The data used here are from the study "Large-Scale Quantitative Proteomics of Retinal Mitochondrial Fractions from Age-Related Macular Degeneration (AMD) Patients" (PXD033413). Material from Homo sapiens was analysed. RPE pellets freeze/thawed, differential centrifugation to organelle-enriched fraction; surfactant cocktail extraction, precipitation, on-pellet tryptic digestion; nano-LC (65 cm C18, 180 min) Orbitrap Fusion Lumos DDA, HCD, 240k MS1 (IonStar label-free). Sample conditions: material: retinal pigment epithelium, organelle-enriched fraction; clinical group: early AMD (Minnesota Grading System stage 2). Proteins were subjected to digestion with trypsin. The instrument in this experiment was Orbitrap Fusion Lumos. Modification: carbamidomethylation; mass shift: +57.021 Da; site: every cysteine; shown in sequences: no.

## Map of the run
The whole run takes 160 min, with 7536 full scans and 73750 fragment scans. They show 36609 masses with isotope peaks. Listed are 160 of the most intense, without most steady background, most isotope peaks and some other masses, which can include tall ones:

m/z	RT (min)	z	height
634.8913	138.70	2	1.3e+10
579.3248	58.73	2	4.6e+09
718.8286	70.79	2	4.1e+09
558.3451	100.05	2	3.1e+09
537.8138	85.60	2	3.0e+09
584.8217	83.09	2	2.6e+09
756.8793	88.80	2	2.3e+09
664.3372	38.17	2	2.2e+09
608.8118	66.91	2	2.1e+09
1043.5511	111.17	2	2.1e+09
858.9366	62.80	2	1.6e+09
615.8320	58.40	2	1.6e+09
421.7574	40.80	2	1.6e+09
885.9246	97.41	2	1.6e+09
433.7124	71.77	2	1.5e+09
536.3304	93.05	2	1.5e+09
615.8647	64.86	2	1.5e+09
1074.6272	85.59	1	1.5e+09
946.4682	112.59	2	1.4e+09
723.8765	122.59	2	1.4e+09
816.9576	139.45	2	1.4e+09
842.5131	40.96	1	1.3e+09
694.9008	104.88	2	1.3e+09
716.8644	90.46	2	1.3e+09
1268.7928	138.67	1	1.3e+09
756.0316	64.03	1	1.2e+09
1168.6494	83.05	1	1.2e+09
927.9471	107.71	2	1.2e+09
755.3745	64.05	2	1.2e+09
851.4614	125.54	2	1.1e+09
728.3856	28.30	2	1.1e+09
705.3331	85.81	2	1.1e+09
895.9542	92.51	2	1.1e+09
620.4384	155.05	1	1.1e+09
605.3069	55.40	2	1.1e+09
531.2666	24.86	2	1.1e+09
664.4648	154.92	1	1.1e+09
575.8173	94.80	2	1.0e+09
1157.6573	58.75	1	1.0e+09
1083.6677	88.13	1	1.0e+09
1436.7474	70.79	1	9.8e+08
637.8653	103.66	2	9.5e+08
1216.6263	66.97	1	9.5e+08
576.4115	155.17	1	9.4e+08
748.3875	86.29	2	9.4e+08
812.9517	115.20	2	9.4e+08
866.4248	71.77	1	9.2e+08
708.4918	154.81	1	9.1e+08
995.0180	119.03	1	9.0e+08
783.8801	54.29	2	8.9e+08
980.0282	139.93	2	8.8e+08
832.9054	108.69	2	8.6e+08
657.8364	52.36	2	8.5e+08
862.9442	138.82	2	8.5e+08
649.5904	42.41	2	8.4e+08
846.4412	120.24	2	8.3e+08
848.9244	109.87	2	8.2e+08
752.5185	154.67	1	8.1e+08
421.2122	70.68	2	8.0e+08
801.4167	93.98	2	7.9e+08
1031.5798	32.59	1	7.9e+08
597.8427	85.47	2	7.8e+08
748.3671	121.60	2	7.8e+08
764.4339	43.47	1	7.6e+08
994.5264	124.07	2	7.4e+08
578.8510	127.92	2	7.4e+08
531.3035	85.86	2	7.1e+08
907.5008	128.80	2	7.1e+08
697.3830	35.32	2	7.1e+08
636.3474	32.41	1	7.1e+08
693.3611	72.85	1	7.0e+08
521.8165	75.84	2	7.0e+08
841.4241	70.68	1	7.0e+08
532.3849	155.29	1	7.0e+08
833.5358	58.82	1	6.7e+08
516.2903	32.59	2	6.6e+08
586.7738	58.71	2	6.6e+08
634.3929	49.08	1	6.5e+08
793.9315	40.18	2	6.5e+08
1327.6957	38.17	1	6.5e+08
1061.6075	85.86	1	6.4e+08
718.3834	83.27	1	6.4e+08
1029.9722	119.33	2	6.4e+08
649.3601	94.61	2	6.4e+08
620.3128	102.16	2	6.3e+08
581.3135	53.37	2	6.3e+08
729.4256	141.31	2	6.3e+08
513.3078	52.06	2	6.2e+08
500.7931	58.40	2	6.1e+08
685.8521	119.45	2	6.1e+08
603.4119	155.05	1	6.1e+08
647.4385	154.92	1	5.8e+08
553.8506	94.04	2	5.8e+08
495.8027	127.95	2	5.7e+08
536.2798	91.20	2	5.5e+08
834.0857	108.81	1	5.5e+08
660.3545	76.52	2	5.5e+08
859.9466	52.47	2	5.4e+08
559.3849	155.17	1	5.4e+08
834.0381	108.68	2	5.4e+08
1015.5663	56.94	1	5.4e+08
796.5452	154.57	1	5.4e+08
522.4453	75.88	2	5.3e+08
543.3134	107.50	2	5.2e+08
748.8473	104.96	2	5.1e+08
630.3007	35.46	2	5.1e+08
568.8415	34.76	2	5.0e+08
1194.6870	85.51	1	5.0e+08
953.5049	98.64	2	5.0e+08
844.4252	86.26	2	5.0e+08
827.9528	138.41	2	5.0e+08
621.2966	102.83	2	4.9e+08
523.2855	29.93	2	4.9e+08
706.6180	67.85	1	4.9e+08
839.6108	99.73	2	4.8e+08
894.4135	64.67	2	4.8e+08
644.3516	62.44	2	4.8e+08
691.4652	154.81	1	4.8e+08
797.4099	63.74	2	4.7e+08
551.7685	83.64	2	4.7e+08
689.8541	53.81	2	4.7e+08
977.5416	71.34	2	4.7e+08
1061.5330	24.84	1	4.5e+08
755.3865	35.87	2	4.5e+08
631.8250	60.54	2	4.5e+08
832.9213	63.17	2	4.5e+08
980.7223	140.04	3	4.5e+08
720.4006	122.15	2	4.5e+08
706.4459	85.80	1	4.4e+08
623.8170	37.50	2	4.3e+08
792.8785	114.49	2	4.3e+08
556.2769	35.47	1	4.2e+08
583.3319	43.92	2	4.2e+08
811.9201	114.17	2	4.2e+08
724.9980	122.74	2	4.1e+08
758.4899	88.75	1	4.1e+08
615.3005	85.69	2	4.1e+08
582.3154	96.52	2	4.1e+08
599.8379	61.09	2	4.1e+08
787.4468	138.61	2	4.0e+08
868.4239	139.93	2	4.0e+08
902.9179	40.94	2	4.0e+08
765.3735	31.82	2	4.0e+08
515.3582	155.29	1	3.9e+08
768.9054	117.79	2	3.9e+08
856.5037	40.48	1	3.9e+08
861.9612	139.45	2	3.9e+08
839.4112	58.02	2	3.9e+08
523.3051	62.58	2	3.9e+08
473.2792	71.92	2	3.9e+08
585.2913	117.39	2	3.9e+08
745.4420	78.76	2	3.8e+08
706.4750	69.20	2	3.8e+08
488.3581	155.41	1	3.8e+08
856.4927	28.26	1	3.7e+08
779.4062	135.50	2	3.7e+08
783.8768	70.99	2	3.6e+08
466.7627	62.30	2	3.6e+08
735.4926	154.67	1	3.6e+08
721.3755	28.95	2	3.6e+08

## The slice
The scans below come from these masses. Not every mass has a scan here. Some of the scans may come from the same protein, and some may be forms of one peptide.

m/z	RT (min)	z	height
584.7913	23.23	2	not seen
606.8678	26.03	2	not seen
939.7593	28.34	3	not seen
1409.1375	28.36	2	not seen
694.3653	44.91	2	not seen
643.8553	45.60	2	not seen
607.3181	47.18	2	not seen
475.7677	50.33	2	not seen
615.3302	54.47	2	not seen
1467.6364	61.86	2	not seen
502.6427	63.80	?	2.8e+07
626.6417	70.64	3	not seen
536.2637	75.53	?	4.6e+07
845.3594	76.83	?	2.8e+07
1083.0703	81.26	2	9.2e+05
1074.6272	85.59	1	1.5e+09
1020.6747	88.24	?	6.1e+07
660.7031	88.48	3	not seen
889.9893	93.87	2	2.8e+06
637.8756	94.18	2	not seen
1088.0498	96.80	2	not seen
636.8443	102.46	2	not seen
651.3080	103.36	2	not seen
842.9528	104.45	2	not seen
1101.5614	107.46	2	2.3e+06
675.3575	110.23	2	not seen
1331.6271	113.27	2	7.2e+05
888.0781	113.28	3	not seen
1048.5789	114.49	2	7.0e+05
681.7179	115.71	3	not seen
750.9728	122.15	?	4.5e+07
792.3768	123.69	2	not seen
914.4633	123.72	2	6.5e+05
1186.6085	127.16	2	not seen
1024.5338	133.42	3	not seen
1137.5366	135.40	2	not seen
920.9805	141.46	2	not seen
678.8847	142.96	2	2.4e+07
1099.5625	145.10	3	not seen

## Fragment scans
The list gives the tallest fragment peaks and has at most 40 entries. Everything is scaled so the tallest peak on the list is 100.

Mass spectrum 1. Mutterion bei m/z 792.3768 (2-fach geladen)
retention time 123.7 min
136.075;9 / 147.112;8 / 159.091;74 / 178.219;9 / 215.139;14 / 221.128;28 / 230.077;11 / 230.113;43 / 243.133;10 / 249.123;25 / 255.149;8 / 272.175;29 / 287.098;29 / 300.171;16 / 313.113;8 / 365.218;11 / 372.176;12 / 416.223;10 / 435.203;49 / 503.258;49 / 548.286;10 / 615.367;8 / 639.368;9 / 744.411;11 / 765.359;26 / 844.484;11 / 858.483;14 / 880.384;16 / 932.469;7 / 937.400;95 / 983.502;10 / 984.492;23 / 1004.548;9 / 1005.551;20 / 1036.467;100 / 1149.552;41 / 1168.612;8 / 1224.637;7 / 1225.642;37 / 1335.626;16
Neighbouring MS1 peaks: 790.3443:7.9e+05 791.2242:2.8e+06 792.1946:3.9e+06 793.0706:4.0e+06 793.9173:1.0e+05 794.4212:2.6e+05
First choice: TFWIVGDFDSPSGR (confidence 0.99)
Matched peaks:
imm. W: 159.09
a2: 221.13
b2: 249.12
internal-WI-CO: 272.18
internal-WI: 300.17
y4: 416.22
b3: 435.20
y5: 503.26
b4: 548.29
y7: 765.36
y8: 880.38
y9: 937.40
y10: 1036.47
y11: 1149.55
y12: 1335.63

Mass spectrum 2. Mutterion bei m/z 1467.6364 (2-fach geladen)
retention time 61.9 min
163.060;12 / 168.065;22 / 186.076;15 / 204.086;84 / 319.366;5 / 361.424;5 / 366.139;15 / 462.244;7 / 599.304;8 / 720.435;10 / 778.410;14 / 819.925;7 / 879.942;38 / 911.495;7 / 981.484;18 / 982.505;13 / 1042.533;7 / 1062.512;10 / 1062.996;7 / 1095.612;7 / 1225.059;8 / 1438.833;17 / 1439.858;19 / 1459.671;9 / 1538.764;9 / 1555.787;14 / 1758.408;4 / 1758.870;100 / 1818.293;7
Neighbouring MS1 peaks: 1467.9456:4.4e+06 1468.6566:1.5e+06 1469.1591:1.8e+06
First choice: SAN[Glycan:HexNAc2Hex6]STLAQALHWTR (confidence 0.90)
Matched peaks:
ox HexNAc-2H2O: 168.07
ox HexNAc-H2O: 186.08
ox HexNAc: 204.09
ox HexHexNAc: 366.14
y3: 462.24
y4: 599.30
Y0^2+: 778.41
Y1^2+: 879.94
y7: 911.50
Y2^2+: 981.48
y8: 982.51
Y3^2+: 1062.51
y9: 1095.61
Y0: 1555.79
Y1: 1758.87

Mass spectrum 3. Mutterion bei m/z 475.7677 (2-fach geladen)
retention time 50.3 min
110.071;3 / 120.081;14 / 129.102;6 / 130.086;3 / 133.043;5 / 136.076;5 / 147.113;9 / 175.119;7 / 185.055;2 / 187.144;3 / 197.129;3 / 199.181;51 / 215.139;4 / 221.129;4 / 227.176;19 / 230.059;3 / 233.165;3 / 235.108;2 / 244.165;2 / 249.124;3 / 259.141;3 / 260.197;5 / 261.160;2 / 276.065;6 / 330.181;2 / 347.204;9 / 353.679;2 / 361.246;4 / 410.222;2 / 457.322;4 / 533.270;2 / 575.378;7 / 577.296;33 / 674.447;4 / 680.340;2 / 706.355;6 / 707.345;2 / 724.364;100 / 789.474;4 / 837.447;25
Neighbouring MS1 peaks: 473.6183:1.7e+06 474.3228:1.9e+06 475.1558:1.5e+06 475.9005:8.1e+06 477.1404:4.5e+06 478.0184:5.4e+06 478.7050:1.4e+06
First choice: ILFTEATR (confidence 0.99)
Matched peaks:
imm. F: 120.08
y1: 175.12
a2: 199.18
internal-FT-CO: 221.13
b2: 227.18
internal-LF-CO: 233.17
internal-FT: 249.12
y2-NH3: 259.14
internal-LF: 261.16
y3-NH3: 330.18
y3: 347.20
y6-H2O^2+: 353.68
y7-H2O^2+: 410.22
y5: 577.30
y6-H2O: 706.36
y6: 724.36
y7: 837.45

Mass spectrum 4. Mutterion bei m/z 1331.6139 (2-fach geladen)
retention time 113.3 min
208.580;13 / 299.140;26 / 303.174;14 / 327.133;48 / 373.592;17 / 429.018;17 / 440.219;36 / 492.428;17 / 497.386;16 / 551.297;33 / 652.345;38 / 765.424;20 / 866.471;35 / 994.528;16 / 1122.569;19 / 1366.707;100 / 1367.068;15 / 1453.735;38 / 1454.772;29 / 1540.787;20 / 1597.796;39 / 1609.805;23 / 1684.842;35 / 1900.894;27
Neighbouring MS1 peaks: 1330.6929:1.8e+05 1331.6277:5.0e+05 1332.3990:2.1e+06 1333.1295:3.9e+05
First choice: YYLYCSQSGSSPFQQTLTTFQR (confidence 0.99)
Matched peaks:
a2: 299.14
y2: 303.17
b2: 327.13
b3: 440.22
y4: 551.30
y5: 652.35
y6: 765.42
y7: 866.47
y8: 994.53
y9: 1122.57
y11: 1366.71
y12: 1453.74
y13: 1540.79
y14: 1597.80
y15: 1684.84

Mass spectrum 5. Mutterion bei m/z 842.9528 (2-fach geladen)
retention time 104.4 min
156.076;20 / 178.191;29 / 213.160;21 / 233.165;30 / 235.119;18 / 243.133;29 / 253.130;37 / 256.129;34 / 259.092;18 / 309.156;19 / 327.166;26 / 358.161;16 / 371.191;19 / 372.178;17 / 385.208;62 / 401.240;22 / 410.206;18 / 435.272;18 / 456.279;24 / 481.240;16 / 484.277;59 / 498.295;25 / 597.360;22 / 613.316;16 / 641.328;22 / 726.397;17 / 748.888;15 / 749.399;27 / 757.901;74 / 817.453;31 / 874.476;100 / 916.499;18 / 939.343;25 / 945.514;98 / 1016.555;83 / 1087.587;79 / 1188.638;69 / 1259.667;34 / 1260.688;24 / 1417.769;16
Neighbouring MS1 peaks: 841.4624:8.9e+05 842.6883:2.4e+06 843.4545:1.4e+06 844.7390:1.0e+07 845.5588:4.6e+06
First choice: VAPGTATAAAGPVADLFR (confidence 0.99)
Matched peaks:
internal-PGT: 256.13
internal-APGT: 327.17
y3: 435.27
y16-H2O^2+: 748.89
y16^2+: 757.90
y7: 817.45
y8: 874.48
y9: 945.51
y10: 1016.56
y11: 1087.59
y12: 1188.64
y13: 1259.67

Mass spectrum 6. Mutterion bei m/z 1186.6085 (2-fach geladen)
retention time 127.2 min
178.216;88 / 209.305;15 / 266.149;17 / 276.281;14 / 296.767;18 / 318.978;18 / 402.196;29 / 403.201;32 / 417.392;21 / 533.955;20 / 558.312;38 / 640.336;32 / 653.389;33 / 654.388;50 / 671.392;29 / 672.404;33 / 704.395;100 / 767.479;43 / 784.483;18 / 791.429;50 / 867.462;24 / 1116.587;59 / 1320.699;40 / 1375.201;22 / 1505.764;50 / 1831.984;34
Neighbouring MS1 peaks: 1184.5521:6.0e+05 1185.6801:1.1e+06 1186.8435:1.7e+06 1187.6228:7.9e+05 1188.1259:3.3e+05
First choice: AADPSVVNLGQGFPDISPPTYVK (confidence 0.90)
Matched peaks:
b7: 640.34
y6: 704.40
y7: 791.43
b9: 867.46
y10: 1116.59
y12: 1320.70
y14: 1505.76
y17: 1831.98

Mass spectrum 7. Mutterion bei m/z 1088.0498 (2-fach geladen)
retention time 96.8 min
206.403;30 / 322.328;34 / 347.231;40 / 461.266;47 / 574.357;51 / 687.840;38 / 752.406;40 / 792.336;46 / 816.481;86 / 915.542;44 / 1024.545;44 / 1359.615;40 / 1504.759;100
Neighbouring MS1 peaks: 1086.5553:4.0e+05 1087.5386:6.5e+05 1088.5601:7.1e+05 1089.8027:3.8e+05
First choice: GKEENISCDNLVLEINSLK (confidence 0.90)
Matched peaks:
y3: 347.23
y4: 461.27
y5: 574.36
y7: 816.48
y8: 915.54
b12: 1359.62
y13: 1504.76

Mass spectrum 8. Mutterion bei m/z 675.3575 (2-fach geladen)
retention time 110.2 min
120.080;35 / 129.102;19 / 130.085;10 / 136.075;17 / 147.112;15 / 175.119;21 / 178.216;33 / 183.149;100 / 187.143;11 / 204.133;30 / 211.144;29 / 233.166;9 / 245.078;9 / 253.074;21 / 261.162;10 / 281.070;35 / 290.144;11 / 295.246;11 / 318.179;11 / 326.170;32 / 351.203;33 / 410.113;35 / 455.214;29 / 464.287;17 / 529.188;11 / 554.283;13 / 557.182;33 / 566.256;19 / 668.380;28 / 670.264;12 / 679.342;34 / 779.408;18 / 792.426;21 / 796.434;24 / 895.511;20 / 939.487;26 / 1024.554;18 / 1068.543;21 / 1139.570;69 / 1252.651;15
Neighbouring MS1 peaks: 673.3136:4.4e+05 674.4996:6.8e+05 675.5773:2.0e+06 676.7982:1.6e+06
First choice: PIDEVQGFLFGK (confidence 0.99)
Matched peaks:
imm. F: 120.08
y1-H2O: 129.10
y1-NH3: 130.09
y1: 147.11
a2: 183.15
y2: 204.13
b2: 211.14
internal-FL-CO: 233.17
internal-DE: 245.08
internal-FL: 261.16
internal-GFL: 318.18
b3: 326.17
y3: 351.20
b4: 455.21
y4: 464.29
b5: 554.28
y6: 668.38
y7-NH3: 779.41
y7: 796.43
y8: 895.51
y9: 1024.55
y10: 1139.57
y11: 1252.65

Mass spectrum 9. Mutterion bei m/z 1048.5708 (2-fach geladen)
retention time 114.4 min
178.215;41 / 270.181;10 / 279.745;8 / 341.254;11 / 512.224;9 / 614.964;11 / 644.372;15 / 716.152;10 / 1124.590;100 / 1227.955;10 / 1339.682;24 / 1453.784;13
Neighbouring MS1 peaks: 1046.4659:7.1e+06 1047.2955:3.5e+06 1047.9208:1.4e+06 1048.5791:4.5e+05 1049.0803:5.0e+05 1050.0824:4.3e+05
First choice: IGVVFQISQPPEQELGINK (confidence 0.60)
Matched peaks:
b3: 270.18
b6: 644.37
y10: 1124.59
y12: 1339.68

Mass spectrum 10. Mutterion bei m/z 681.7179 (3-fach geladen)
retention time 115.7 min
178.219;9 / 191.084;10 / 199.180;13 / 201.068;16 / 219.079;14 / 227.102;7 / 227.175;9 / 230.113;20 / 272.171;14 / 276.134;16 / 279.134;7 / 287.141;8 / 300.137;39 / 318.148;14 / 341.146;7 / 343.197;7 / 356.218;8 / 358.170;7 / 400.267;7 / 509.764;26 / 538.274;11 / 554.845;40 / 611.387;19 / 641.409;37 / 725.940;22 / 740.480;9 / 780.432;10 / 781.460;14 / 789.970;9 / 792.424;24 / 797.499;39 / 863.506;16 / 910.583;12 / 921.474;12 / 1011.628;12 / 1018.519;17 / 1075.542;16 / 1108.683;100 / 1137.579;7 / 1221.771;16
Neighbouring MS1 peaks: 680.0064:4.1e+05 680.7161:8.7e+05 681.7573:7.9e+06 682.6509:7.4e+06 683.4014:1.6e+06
First choice: MSVFQTQLPTLGVGALKPR (confidence 0.99)
Matched peaks:
a2: 191.08
b2-H2O: 201.07
b2: 219.08
internal-QT: 230.11
y2: 272.17
internal-FQ: 276.13
b3-H2O: 300.14
b3: 318.15
internal-TQL: 343.20
internal-QTQ: 358.17
y3: 400.27
y11^2+: 554.85
y12^2+: 611.39
y6: 641.41
y14^2+: 725.94
y7: 740.48
y15-NH3^2+: 781.46
y15^2+: 789.97
y8: 797.50
y16^2+: 863.51
y9: 910.58
y10: 1011.63
y11: 1108.68
y12: 1221.77

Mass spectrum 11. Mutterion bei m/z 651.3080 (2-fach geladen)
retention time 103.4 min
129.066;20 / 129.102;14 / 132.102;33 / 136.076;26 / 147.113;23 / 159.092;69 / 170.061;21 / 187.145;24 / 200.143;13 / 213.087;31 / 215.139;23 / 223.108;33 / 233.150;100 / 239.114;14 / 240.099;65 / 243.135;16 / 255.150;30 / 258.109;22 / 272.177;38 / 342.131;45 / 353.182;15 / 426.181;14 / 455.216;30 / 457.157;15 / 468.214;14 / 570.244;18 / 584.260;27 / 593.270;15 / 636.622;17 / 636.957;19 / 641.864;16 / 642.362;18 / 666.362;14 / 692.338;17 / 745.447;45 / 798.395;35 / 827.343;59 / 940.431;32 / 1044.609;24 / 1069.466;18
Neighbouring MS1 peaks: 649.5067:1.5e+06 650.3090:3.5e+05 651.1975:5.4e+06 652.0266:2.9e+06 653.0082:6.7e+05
First choice: EQLDPDELETI (confidence 0.99)
Matched peaks:
y1: 132.10
y2-H2O: 215.14
y2: 233.15
b2-H2O: 240.10
b2: 258.11
internal-PDE: 342.13
b3-H2O: 353.18
internal-PDEL: 455.22
internal-DPDE: 457.16
b4-H2O: 468.21
internal-PDELE: 584.26
y7-H2O: 798.40
b7: 827.34
b8: 940.43
b9: 1069.47

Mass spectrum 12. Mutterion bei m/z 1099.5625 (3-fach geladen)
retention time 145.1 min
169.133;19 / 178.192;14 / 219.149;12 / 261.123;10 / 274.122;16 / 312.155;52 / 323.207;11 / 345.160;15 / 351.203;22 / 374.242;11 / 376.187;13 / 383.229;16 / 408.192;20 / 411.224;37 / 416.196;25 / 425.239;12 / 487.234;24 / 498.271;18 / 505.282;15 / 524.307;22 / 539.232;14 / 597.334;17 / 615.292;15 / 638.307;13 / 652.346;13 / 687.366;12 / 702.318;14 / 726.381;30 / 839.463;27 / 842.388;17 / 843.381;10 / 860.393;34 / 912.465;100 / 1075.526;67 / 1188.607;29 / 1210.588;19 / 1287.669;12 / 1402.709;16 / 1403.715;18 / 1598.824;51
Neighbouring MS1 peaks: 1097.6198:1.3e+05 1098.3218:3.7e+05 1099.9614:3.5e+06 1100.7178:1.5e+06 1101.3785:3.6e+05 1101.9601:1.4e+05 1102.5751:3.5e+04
First choice: AAMAAAQSGTPGPVFVELPVDVLYPYFMVQK (confidence 0.99)
Matched peaks:
internal-YP: 261.12
b3: 274.12
internal-PVD: 312.16
b4: 345.16
internal-PGPV: 351.20
y3: 374.24
internal-FVE: 376.19
internal-PYF: 408.19
internal-PVDV: 411.22
b5: 416.20
internal-LPVD: 425.24
b6: 487.23
internal-PGPVF: 498.27
y4: 505.28
internal-PVDVL: 524.31
internal-PYFM: 539.23
b7: 615.29
y5: 652.35
internal-PVDVLY: 687.37
b8: 702.32
b10-H2O: 842.39
b10: 860.39
y7: 912.47
y8: 1075.53
y9: 1188.61
b14: 1210.59
y10: 1287.67
y11: 1402.71
y11 isotope: 1403.72
y13: 1598.82

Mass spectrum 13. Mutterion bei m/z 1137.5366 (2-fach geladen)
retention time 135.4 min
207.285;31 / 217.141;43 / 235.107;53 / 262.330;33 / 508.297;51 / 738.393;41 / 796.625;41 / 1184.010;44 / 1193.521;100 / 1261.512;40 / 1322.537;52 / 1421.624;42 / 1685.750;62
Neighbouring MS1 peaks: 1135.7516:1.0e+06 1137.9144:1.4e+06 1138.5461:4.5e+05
First choice: AYIQITYVEPYFDTYEMK (confidence 0.90)
Matched peaks:
b2: 235.11
y9: 1193.52
y10: 1322.54
y11: 1421.62
y13: 1685.75

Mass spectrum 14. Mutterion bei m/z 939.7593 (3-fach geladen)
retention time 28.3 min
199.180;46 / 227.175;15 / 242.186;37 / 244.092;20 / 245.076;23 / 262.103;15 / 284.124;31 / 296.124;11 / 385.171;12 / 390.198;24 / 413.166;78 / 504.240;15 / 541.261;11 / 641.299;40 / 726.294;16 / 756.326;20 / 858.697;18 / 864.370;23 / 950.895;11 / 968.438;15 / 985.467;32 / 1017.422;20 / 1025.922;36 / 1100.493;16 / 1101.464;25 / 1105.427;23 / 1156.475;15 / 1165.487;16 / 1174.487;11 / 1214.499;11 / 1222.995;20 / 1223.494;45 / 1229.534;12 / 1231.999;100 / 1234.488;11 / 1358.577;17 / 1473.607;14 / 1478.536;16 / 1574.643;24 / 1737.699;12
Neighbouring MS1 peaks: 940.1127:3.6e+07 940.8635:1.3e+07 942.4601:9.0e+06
First choice: LLKPGEEPSEYTDEEDTKDHNKQD (confidence 0.99)
Matched peaks:
a2: 199.18
b2: 227.18
internal-LK: 242.19
y2-H2O: 244.09
y2-NH3: 245.08
y2: 262.10
internal-PGE: 284.12
y3: 390.20
internal-PGEE: 413.17
y4: 504.24
y5: 641.30
y6: 756.33
y22^3+: 864.37
y8-NH3: 968.44
y8: 985.47
y17^2+: 1025.92
y9: 1100.49
y21-H2O^2+: 1223.00
y21-NH3^2+: 1223.49
y10: 1229.53
y21^2+: 1232.00
y11: 1358.58
y12: 1473.61
y13: 1574.64

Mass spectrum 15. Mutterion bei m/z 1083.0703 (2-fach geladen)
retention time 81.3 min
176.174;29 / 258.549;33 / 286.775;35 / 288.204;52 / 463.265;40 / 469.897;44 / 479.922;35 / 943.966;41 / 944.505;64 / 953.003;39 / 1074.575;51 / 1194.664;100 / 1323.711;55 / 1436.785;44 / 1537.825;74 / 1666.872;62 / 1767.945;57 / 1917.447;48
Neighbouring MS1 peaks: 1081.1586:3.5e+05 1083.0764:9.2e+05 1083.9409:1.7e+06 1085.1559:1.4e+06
First choice: LFHTETLEHLQEINIATR (confidence 0.90)
Matched peaks:
y8: 944.51
y16^2+: 953.00
precursor-NH3^2+: 1074.58
y10: 1194.66
y11: 1323.71
y12: 1436.79
y13: 1537.83
y14: 1666.87
y15: 1767.95

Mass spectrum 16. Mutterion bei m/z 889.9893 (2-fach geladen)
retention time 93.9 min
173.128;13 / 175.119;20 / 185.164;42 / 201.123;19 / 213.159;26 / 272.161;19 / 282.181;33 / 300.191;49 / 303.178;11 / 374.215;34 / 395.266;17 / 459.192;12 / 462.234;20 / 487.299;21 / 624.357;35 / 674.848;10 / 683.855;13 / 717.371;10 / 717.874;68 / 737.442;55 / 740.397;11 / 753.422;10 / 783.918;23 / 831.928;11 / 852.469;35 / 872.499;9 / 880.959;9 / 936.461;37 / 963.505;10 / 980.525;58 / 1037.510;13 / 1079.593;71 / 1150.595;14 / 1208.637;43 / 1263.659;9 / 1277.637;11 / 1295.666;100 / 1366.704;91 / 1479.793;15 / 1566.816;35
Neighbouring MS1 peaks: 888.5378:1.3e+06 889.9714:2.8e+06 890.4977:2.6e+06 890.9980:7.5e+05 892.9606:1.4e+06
First choice: LVSLASEVQDLHLAQR (confidence 0.99)
Matched peaks:
internal-SL-CO: 173.13
y1: 175.12
a2: 185.16
internal-SL: 201.12
b2: 213.16
internal-SLA: 272.16
b3-H2O: 282.18
b3: 300.19
y2: 303.18
y3: 374.22
b4-H2O: 395.27
y4: 487.30
y5: 624.36
y12-H2O^2+: 674.85
y12^2+: 683.86
y6: 737.44
y13^2+: 740.40
y14^2+: 783.92
y7: 852.47
y8-NH3: 963.51
y8: 980.53
y9: 1079.59
y10: 1208.64
y11: 1295.67
y12: 1366.70
y13: 1479.79
y14: 1566.82

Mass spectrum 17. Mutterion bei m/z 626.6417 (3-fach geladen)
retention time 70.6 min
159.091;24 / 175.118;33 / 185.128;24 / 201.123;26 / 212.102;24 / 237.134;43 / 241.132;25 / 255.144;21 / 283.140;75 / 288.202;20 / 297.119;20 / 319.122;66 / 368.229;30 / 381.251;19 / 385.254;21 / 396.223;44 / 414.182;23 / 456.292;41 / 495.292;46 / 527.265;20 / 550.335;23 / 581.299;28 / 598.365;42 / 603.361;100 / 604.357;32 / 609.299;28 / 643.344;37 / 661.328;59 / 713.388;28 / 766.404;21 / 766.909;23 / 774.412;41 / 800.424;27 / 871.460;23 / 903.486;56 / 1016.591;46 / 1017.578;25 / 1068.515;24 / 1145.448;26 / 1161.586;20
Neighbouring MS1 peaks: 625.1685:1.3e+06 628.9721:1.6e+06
First choice: CWSLVAPHLVEAACHK (confidence 0.60)
Matched peaks:
imm. W: 159.09
a2: 319.12
y10^2+: 581.30
y14^2+: 766.40
y14^2+ isotope: 766.91
y10: 1161.59

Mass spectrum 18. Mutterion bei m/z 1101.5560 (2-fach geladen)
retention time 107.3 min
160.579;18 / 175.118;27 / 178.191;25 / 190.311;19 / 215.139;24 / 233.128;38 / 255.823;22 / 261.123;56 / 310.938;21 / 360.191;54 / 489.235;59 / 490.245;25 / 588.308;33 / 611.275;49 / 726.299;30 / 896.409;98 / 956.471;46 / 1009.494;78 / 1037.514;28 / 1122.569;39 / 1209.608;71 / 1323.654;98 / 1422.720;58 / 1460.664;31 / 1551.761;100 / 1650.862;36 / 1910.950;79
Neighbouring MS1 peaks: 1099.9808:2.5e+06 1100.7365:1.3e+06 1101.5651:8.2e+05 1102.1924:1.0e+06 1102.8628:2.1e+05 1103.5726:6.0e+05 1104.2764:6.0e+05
First choice: KYPYVEVNSILGIDSAYDR (confidence 0.99)
Matched peaks:
y1: 175.12
internal-YP-CO: 233.13
internal-YP: 261.12
internal-PYV: 360.19
internal-PYVE: 489.24
b10-H2O^2+: 588.31
y5: 611.28
y6: 726.30
y8: 896.41
y9: 1009.49
y18^2+: 1037.51
y10: 1122.57
y11: 1209.61
y12: 1323.65
y13: 1422.72
y14: 1551.76
y17: 1910.95

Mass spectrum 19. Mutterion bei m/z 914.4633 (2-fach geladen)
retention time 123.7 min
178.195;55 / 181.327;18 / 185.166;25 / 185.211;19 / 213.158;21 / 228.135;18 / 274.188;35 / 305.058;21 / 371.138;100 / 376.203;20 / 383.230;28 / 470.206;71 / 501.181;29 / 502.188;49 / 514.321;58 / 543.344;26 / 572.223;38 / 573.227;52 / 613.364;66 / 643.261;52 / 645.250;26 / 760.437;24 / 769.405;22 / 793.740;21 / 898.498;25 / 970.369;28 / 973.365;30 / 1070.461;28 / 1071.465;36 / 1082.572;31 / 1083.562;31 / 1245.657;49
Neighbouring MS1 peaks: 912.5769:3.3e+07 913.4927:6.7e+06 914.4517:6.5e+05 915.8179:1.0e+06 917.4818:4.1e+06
First choice: [Gln->pyro-Glu]-QMQVLYGQHFPIEVR (confidence 0.99)
Matched peaks:
y2: 274.19
b3: 371.14
b4: 470.21
y5: 613.36
y6: 760.44
y9: 1082.57
y10: 1245.66

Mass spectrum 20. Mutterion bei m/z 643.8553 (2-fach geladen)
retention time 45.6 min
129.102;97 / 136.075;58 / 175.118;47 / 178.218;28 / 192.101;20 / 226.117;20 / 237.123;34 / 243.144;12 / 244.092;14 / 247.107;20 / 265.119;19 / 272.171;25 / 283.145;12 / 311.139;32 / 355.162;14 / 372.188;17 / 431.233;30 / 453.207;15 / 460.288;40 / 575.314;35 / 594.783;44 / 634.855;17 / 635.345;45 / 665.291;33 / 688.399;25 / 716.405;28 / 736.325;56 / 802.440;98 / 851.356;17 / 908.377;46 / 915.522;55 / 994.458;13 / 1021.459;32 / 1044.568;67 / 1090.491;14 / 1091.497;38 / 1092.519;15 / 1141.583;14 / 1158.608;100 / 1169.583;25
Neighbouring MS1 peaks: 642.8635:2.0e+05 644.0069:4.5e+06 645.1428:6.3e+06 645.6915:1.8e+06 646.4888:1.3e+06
First choice: KNEINIDTLAR (confidence 0.99)
Matched peaks:
y1: 175.12
b2-NH3: 226.12
b2: 243.14
internal-NE: 244.09
b3-NH3: 355.16
b3: 372.19
y4: 460.29
y5: 575.31
precursor-H2O^2+: 634.86
precursor-NH3^2+: 635.35
y6: 688.40
y7: 802.44
y8: 915.52
y9: 1044.57
y10-NH3: 1141.58
y10: 1158.61

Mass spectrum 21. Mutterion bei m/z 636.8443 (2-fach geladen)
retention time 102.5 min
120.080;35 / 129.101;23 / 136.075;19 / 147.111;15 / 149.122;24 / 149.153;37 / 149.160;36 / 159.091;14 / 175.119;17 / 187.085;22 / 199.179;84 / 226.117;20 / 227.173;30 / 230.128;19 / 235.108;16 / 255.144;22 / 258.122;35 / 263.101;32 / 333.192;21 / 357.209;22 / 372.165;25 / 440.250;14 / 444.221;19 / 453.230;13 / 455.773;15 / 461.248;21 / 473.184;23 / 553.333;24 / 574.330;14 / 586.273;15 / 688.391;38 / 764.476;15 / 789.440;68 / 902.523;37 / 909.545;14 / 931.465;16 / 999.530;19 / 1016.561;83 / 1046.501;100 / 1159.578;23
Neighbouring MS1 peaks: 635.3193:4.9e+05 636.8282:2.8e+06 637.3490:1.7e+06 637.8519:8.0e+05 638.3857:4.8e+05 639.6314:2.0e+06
First choice: ILDDELIQWK (confidence 0.99)
Matched peaks:
y1-H2O: 129.10
y1: 147.11
imm. W: 159.09
a2: 199.18
b2: 227.17
y2: 333.19
y3-NH3: 444.22
y3: 461.25
internal-LDDE: 473.18
y4: 574.33
b5: 586.27
y7: 931.47
y8: 1046.50
y9: 1159.58

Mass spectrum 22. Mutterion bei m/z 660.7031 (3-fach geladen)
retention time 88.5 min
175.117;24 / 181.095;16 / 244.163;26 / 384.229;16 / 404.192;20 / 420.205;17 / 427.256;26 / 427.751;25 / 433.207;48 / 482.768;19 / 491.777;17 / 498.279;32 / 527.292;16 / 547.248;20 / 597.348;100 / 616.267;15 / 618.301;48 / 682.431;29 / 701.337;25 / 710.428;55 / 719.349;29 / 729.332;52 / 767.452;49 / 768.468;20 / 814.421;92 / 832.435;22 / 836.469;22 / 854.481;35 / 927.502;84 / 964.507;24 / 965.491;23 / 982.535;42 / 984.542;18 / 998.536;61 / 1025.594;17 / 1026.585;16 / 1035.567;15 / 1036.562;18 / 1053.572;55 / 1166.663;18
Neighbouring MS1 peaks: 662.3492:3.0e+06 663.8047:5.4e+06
First choice: RPLMVLGSQALLT[Dehydrated]PTSADK (confidence 0.80)
Matched peaks:
b3-H2O^2+: 175.12
internal-T[Dehydrated]P: 181.10
b7^2+: 384.23
y4: 420.21
b8^2+: 427.75
b9-H2O^2+: 482.77
b9^2+: 491.78
b4: 498.28
b10^2+: 527.29
b5: 597.35
y6: 618.30
a6: 682.43
y7: 701.34
b6: 710.43
b7: 767.45
y8: 814.42
b8-H2O: 836.47
b8: 854.48
y9: 927.50
b9: 982.54
y10: 998.54
b10-H2O: 1035.57
b10-NH3: 1036.56
b10: 1053.57
b11: 1166.66

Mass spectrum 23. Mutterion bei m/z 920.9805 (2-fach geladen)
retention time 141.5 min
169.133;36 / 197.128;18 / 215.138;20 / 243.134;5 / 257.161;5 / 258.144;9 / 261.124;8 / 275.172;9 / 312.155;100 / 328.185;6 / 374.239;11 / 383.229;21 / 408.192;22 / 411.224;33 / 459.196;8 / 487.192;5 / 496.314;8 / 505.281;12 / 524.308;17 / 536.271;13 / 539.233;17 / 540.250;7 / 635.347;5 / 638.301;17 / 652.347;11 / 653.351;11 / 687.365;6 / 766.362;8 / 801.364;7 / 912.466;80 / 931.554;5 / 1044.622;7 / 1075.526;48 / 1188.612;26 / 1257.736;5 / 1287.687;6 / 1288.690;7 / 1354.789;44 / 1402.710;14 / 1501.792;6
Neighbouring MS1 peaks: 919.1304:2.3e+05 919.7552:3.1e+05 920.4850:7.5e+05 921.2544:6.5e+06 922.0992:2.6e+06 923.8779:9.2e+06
Compared with scan 12, this peptide measures about 1455.72 Da lighter. Recurring here: scan 12's y3, y4, y5, y7, y8, y9, y10 and y11.
First choice: ELPVDVLYPYFMVQK (confidence 0.99)
Matched peaks:
internal-PV-CO: 169.13
internal-PV: 197.13
a2: 215.14
b2: 243.13
y2-H2O: 257.16
y2-NH3: 258.14
internal-YP: 261.12
y2: 275.17
internal-PVD: 312.16
internal-DVL: 328.19
y3: 374.24
internal-PYF: 408.19
internal-PVDV: 411.22
y4: 505.28
internal-PVDVL: 524.31
b5-H2O: 536.27
internal-PYFM: 539.23
b6-H2O: 635.35
internal-PYFMV: 638.30
y5: 652.35
b6: 653.35
internal-PYFMVQ: 766.36
y7: 912.47
y8: 1075.53
y9: 1188.61
y10: 1287.69
y10 isotope: 1288.69
y11: 1402.71

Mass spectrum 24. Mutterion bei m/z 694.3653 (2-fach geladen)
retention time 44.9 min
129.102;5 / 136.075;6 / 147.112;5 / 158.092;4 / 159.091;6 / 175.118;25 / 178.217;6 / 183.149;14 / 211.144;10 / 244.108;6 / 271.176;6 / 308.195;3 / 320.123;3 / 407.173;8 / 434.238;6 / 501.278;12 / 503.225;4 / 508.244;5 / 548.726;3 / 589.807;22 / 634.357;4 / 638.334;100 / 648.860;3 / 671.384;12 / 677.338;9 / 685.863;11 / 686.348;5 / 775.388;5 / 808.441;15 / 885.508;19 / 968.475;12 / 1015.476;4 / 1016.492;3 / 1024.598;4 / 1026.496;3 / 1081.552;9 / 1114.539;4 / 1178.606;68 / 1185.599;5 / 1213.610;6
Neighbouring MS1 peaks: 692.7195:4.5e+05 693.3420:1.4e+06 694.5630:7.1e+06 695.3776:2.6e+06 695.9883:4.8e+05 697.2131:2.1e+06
First choice: WCRPTSLNVVR (confidence 0.90)
Matched peaks:
y1-NH3: 158.09
imm. W: 159.09
y1: 175.12
b3: 503.23
b8^2+: 508.24
precursor-NH3^2+: 685.86
y8: 885.51
b8: 1015.48
y9-NH3: 1024.60
b9: 1114.54
b10: 1213.61
Probable second peptide in the scan: LPPLCHGLPTQR (2+, m/z 694.88): b2 211.14, b3 308.20, y4 501.28, y6 671.38, b7 775.39, y7 808.44, y8 968.48, y9 1081.55, y10 1178.61

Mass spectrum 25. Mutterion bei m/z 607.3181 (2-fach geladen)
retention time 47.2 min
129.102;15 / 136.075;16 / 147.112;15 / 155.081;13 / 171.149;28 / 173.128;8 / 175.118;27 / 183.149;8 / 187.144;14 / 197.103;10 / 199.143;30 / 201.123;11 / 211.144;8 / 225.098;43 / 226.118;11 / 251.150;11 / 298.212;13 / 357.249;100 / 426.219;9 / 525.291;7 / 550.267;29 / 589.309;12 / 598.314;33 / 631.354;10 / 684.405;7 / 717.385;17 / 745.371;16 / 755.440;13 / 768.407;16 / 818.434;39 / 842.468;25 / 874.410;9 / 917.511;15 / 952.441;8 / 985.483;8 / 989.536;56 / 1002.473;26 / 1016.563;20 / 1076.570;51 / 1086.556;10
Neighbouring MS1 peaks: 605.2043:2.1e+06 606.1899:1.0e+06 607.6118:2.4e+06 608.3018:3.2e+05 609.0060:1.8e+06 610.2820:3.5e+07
First choice: HSFSAGPELLR (confidence 0.99)
Matched peaks:
y1: 175.12
a2: 197.10
b2: 225.10
internal-AGP: 226.12
precursor-H2O^2+: 598.31
y6: 684.41
y7: 755.44
y8: 842.47
y9: 989.54
y10: 1076.57

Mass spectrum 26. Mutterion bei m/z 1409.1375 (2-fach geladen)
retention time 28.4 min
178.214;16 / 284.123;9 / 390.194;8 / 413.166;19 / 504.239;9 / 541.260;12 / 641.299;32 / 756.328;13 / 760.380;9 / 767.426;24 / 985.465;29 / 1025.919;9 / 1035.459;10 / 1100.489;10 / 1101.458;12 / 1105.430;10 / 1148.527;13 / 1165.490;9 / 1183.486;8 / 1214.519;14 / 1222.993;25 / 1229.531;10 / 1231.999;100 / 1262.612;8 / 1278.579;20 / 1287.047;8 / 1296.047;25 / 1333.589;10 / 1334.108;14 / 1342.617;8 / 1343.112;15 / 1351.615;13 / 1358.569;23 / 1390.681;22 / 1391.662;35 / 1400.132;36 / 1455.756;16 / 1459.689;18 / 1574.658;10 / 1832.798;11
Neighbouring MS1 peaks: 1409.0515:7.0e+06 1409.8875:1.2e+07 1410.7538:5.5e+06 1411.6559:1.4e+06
Same neutral mass as scan 14, at another charge and at about the same time. The peaks in common include scan 14's y6, y8, y9, y10, y11, y13, y17^2+ and y21^2+.
First choice: LLKPGEEPSEYTDEEDTKDHNKQD (confidence 0.99)
Matched peaks:
internal-PGE: 284.12
y3: 390.19
internal-PGEE: 413.17
y4: 504.24
y5: 641.30
y6: 756.33
b7: 767.43
y8: 985.47
y17^2+: 1025.92
y9: 1100.49
y20^2+: 1183.49
y21-H2O^2+: 1222.99
y10: 1229.53
y21^2+: 1232.00
b22^2+: 1278.58
y22-H2O^2+: 1287.05
y22^2+: 1296.05
b23-H2O^2+: 1333.59
b23-NH3^2+: 1334.11
b23^2+: 1342.62
b23^2+ isotope: 1343.11
y11: 1358.57
precursor-H2O^2+: 1400.13
b13: 1459.69
y13: 1574.66
b16: 1832.80

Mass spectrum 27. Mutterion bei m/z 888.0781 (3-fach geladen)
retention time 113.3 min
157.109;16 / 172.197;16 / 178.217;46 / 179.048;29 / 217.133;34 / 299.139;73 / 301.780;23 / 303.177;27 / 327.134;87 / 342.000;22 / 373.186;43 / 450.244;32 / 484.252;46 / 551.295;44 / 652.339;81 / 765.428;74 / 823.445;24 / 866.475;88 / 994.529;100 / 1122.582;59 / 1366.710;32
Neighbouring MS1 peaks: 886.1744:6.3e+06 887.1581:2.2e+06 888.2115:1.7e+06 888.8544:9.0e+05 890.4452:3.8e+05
The same neutral mass as scan 4, in a different charge state and at about the same time. Shared peaks include scan 4's y2, y4, y5, y6, y7, y8, y9 and y11.
First choice: YYLYCSQSGSSPFQQTLTTFQR (confidence 0.90)
Matched peaks:
y1-H2O: 157.11
a2: 299.14
y2: 303.18
b2: 327.13
internal-PFQ: 373.19
y3: 450.24
y4: 551.30
y5: 652.34
y6: 765.43
y7: 866.48
y8: 994.53
y9: 1122.58
y11: 1366.71

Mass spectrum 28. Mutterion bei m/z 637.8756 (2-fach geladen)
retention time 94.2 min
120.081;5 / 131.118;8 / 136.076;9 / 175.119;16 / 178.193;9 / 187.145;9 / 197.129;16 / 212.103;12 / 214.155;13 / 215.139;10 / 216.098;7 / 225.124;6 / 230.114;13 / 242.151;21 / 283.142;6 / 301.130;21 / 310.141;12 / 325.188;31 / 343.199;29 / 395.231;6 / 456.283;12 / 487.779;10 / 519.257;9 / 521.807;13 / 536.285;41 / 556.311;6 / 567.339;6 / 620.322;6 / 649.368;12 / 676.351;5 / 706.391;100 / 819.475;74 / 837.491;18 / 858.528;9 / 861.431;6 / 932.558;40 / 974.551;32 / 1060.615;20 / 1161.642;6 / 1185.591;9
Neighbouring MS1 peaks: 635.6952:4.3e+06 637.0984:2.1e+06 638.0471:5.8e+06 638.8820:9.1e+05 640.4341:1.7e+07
First choice: ITQLLGLPTYR (confidence 0.99)
Matched peaks:
imm. Y: 136.08
y1: 175.12
a2: 187.15
b2-H2O: 197.13
internal-TQ-H2O: 212.10
internal-QL-CO: 214.16
b2: 215.14
internal-TQ: 230.11
internal-QL: 242.15
y5^2+: 325.19
b3: 343.20
b4: 456.28
y4-NH3: 519.26
y9-H2O^2+: 521.81
y4: 536.29
y5: 649.37
y6: 706.39
y7: 819.48
y8: 932.56
y9: 1060.62

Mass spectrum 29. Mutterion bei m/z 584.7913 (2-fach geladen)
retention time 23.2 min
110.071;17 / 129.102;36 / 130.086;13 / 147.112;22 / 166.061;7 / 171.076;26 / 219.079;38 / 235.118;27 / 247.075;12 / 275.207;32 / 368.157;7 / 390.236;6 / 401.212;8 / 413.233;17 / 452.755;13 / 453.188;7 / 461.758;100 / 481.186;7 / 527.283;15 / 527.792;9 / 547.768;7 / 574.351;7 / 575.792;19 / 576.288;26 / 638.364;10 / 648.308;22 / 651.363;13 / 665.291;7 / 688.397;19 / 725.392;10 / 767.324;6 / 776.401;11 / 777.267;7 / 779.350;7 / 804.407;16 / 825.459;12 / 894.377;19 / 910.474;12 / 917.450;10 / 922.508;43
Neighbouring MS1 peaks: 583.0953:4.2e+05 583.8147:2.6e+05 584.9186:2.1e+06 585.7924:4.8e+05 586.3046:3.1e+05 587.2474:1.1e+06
First choice: DMPHNALDKK (confidence 0.99)
Matched peaks:
imm. H: 110.07
y1-H2O: 129.10
y1-NH3: 130.09
y1: 147.11
a2: 219.08
internal-PH: 235.12
b2: 247.08
y2: 275.21
y3: 390.24
y7^2+: 413.23
y8-H2O^2+: 452.76
a4: 453.19
y8^2+: 461.76
b4: 481.19
y9^2+: 527.28
y5: 574.35
precursor-H2O^2+: 575.79
internal-PHNALD: 648.31
y6: 688.40
b7: 779.35
y7: 825.46
b8: 894.38
y8: 922.51

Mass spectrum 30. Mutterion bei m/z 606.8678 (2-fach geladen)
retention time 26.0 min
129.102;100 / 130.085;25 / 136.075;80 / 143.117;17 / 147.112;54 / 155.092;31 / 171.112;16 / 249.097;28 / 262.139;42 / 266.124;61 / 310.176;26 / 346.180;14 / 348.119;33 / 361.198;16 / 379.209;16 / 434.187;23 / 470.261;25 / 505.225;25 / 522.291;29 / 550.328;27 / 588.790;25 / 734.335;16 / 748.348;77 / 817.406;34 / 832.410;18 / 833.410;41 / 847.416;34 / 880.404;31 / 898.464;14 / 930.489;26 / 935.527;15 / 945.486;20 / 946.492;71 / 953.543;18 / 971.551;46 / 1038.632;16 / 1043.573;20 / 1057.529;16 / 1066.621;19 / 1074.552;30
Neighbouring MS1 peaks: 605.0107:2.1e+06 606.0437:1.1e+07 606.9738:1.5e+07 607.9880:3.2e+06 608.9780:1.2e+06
First choice: IKEDRPITIK (confidence 0.90)
Matched peaks:
y1-H2O: 129.10
y1-NH3: 130.09
y1: 147.11
b6-H2O^2+: 361.20
y9^2+: 550.33
b8-H2O: 935.53
b8: 953.54
y8: 971.55
a9: 1038.63
b9: 1066.62

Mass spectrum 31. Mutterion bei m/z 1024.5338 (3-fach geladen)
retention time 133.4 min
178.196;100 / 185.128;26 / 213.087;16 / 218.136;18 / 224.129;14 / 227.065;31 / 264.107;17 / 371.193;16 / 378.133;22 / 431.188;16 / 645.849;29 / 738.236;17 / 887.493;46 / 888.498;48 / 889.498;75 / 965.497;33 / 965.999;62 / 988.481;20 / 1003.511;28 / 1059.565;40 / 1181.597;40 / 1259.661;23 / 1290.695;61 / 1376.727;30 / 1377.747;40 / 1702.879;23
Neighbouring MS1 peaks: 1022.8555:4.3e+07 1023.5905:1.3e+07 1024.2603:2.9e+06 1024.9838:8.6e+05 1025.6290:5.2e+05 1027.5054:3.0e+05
First choice: LAADPSVVNLGQGFPDISPPTYVKEELSK (confidence 0.60)
Matched peaks:
b2: 185.13
b4: 371.19
y11^2+: 645.85
y11: 1290.70
y15: 1702.88

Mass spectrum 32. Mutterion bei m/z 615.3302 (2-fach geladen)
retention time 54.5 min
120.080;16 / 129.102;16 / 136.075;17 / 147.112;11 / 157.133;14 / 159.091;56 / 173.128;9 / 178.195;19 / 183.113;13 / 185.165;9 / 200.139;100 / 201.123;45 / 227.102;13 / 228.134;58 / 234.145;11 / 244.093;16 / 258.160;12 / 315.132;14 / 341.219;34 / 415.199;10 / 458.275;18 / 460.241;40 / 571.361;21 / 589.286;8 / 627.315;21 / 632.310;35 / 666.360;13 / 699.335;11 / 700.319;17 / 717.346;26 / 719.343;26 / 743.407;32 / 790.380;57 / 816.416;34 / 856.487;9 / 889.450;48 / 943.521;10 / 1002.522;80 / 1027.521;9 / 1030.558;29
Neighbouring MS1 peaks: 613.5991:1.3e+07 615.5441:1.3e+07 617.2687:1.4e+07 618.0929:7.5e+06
First choice: NILVASPECVK (confidence 0.99)
Matched peaks:
y1-H2O: 129.10
y1: 147.11
a2: 200.14
internal-PE: 227.10
b2: 228.13
b3: 341.22
y5: 632.31
y6: 719.34
y7: 790.38
y8: 889.45
y9: 1002.52
Probable second peptide in the scan: VTSSLGDIPVSR (2+, m/z 615.84): b2 201.12, y4 458.28, y5 571.36, y7 743.41, y8 856.49, y9 943.52, y10 1030.56

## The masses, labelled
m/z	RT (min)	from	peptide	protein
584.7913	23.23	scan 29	DMPHNALDKK	PTK2B
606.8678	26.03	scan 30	IKEDRPITIK	VPS28
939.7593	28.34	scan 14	LLKPGEEPSEYTDEEDTKDHNKQD	PGRMC2
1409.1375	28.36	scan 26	LLKPGEEPSEYTDEEDTKDHNKQD	PGRMC2
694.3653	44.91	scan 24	WCRPTSLNVVR	EIF2B5
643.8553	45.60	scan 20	KNEINIDTLAR	EMC1
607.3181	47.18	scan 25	HSFSAGPELLR	ARFGEF3
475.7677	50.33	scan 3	ILFTEATR	PSMD8
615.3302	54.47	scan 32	NILVASPECVK	PTK2B
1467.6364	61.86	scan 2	SAN[Glycan:HexNAc2Hex6]STLAQALHWTR	LMF2
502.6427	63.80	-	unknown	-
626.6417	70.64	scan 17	CWSLVAPHLVEAACHK (uncertain)	ARFGEF3, if the peptide is right
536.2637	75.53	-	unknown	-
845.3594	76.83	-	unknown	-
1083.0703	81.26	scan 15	LFHTETLEHLQEINIATR	ARHGEF10L
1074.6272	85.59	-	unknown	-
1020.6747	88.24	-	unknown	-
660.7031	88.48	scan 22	RPLMVLGSQALLT[Dehydrated]PTSADK (uncertain)	ILVBL, if the peptide is right
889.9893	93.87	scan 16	LVSLASEVQDLHLAQR	MBOAT7
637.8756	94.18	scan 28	ITQLLGLPTYR	TBCD
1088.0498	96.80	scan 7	GKEENISCDNLVLEINSLK	EIF2B5
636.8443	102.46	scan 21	ILDDELIQWK	STAT5A (or a close relative)
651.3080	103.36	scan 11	EQLDPDELETI	UGGT1
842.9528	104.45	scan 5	VAPGTATAAAGPVADLFR	REPS2
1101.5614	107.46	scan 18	KYPYVEVNSILGIDSAYDR	UGGT1
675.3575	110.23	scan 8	PIDEVQGFLFGK	UGGT1
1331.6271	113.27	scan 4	YYLYCSQSGSSPFQQTLTTFQR	TTYH2
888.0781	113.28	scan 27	YYLYCSQSGSSPFQQTLTTFQR	TTYH2
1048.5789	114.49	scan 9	IGVVFQISQPPEQELGINK (uncertain)	ARFGEF1, if the peptide is right
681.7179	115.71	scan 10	MSVFQTQLPTLGVGALKPR	SEC24A
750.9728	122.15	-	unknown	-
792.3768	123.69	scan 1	TFWIVGDFDSPSGR	UGGT1
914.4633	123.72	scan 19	[Gln->pyro-Glu]-QMQVLYGQHFPIEVR	STAT5A
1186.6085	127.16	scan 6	AADPSVVNLGQGFPDISPPTYVK	KYAT3
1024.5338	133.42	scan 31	LAADPSVVNLGQGFPDISPPTYVKEELSK (uncertain)	KYAT3, if the peptide is right
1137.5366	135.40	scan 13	AYIQITYVEPYFDTYEMK	DOCK7
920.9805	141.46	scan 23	ELPVDVLYPYFMVQK	ILVBL
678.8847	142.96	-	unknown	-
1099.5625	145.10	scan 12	AAMAAAQSGTPGPVFVELPVDVLYPYFMVQK	ILVBL

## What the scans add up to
- Scans 1, 8, 11 and 18: 4 peptides of UDP-glucose:glycoprotein glucosyltransferase 1 (UGGT1, Q9NYU2). These scans cover residues 278-289, 596-614, 644-654 and 762-775 of its 1555 residues.
- Scans 7 and 24: 2 peptides of Translation initiation factor eIF2B subunit epsilon (EIF2B5, Q13144). These scans cover residues 111-121 and 564-582 of its 721 residues.
- Scans 12 and 23: 2 peptides of 2-hydroxyacyl-CoA lyase 2 (ILVBL, A1L0T0). These scans cover residues 191-221 of its 632 residues. Scan 22 may belong here too.
- Scans 19 and 21: 2 peptides of Signal transducer and activator of transcription 5A (STAT5A, P42229). These scans cover residues 17-31 and 247-256 of its 794 residues. 1 of the peptides could also come from a close relative.
- Scans 29 and 32: 2 peptides of Protein-tyrosine kinase 2-beta (PTK2B, Q14289). These scans cover residues 189-198 and 554-564 of its 1009 residues.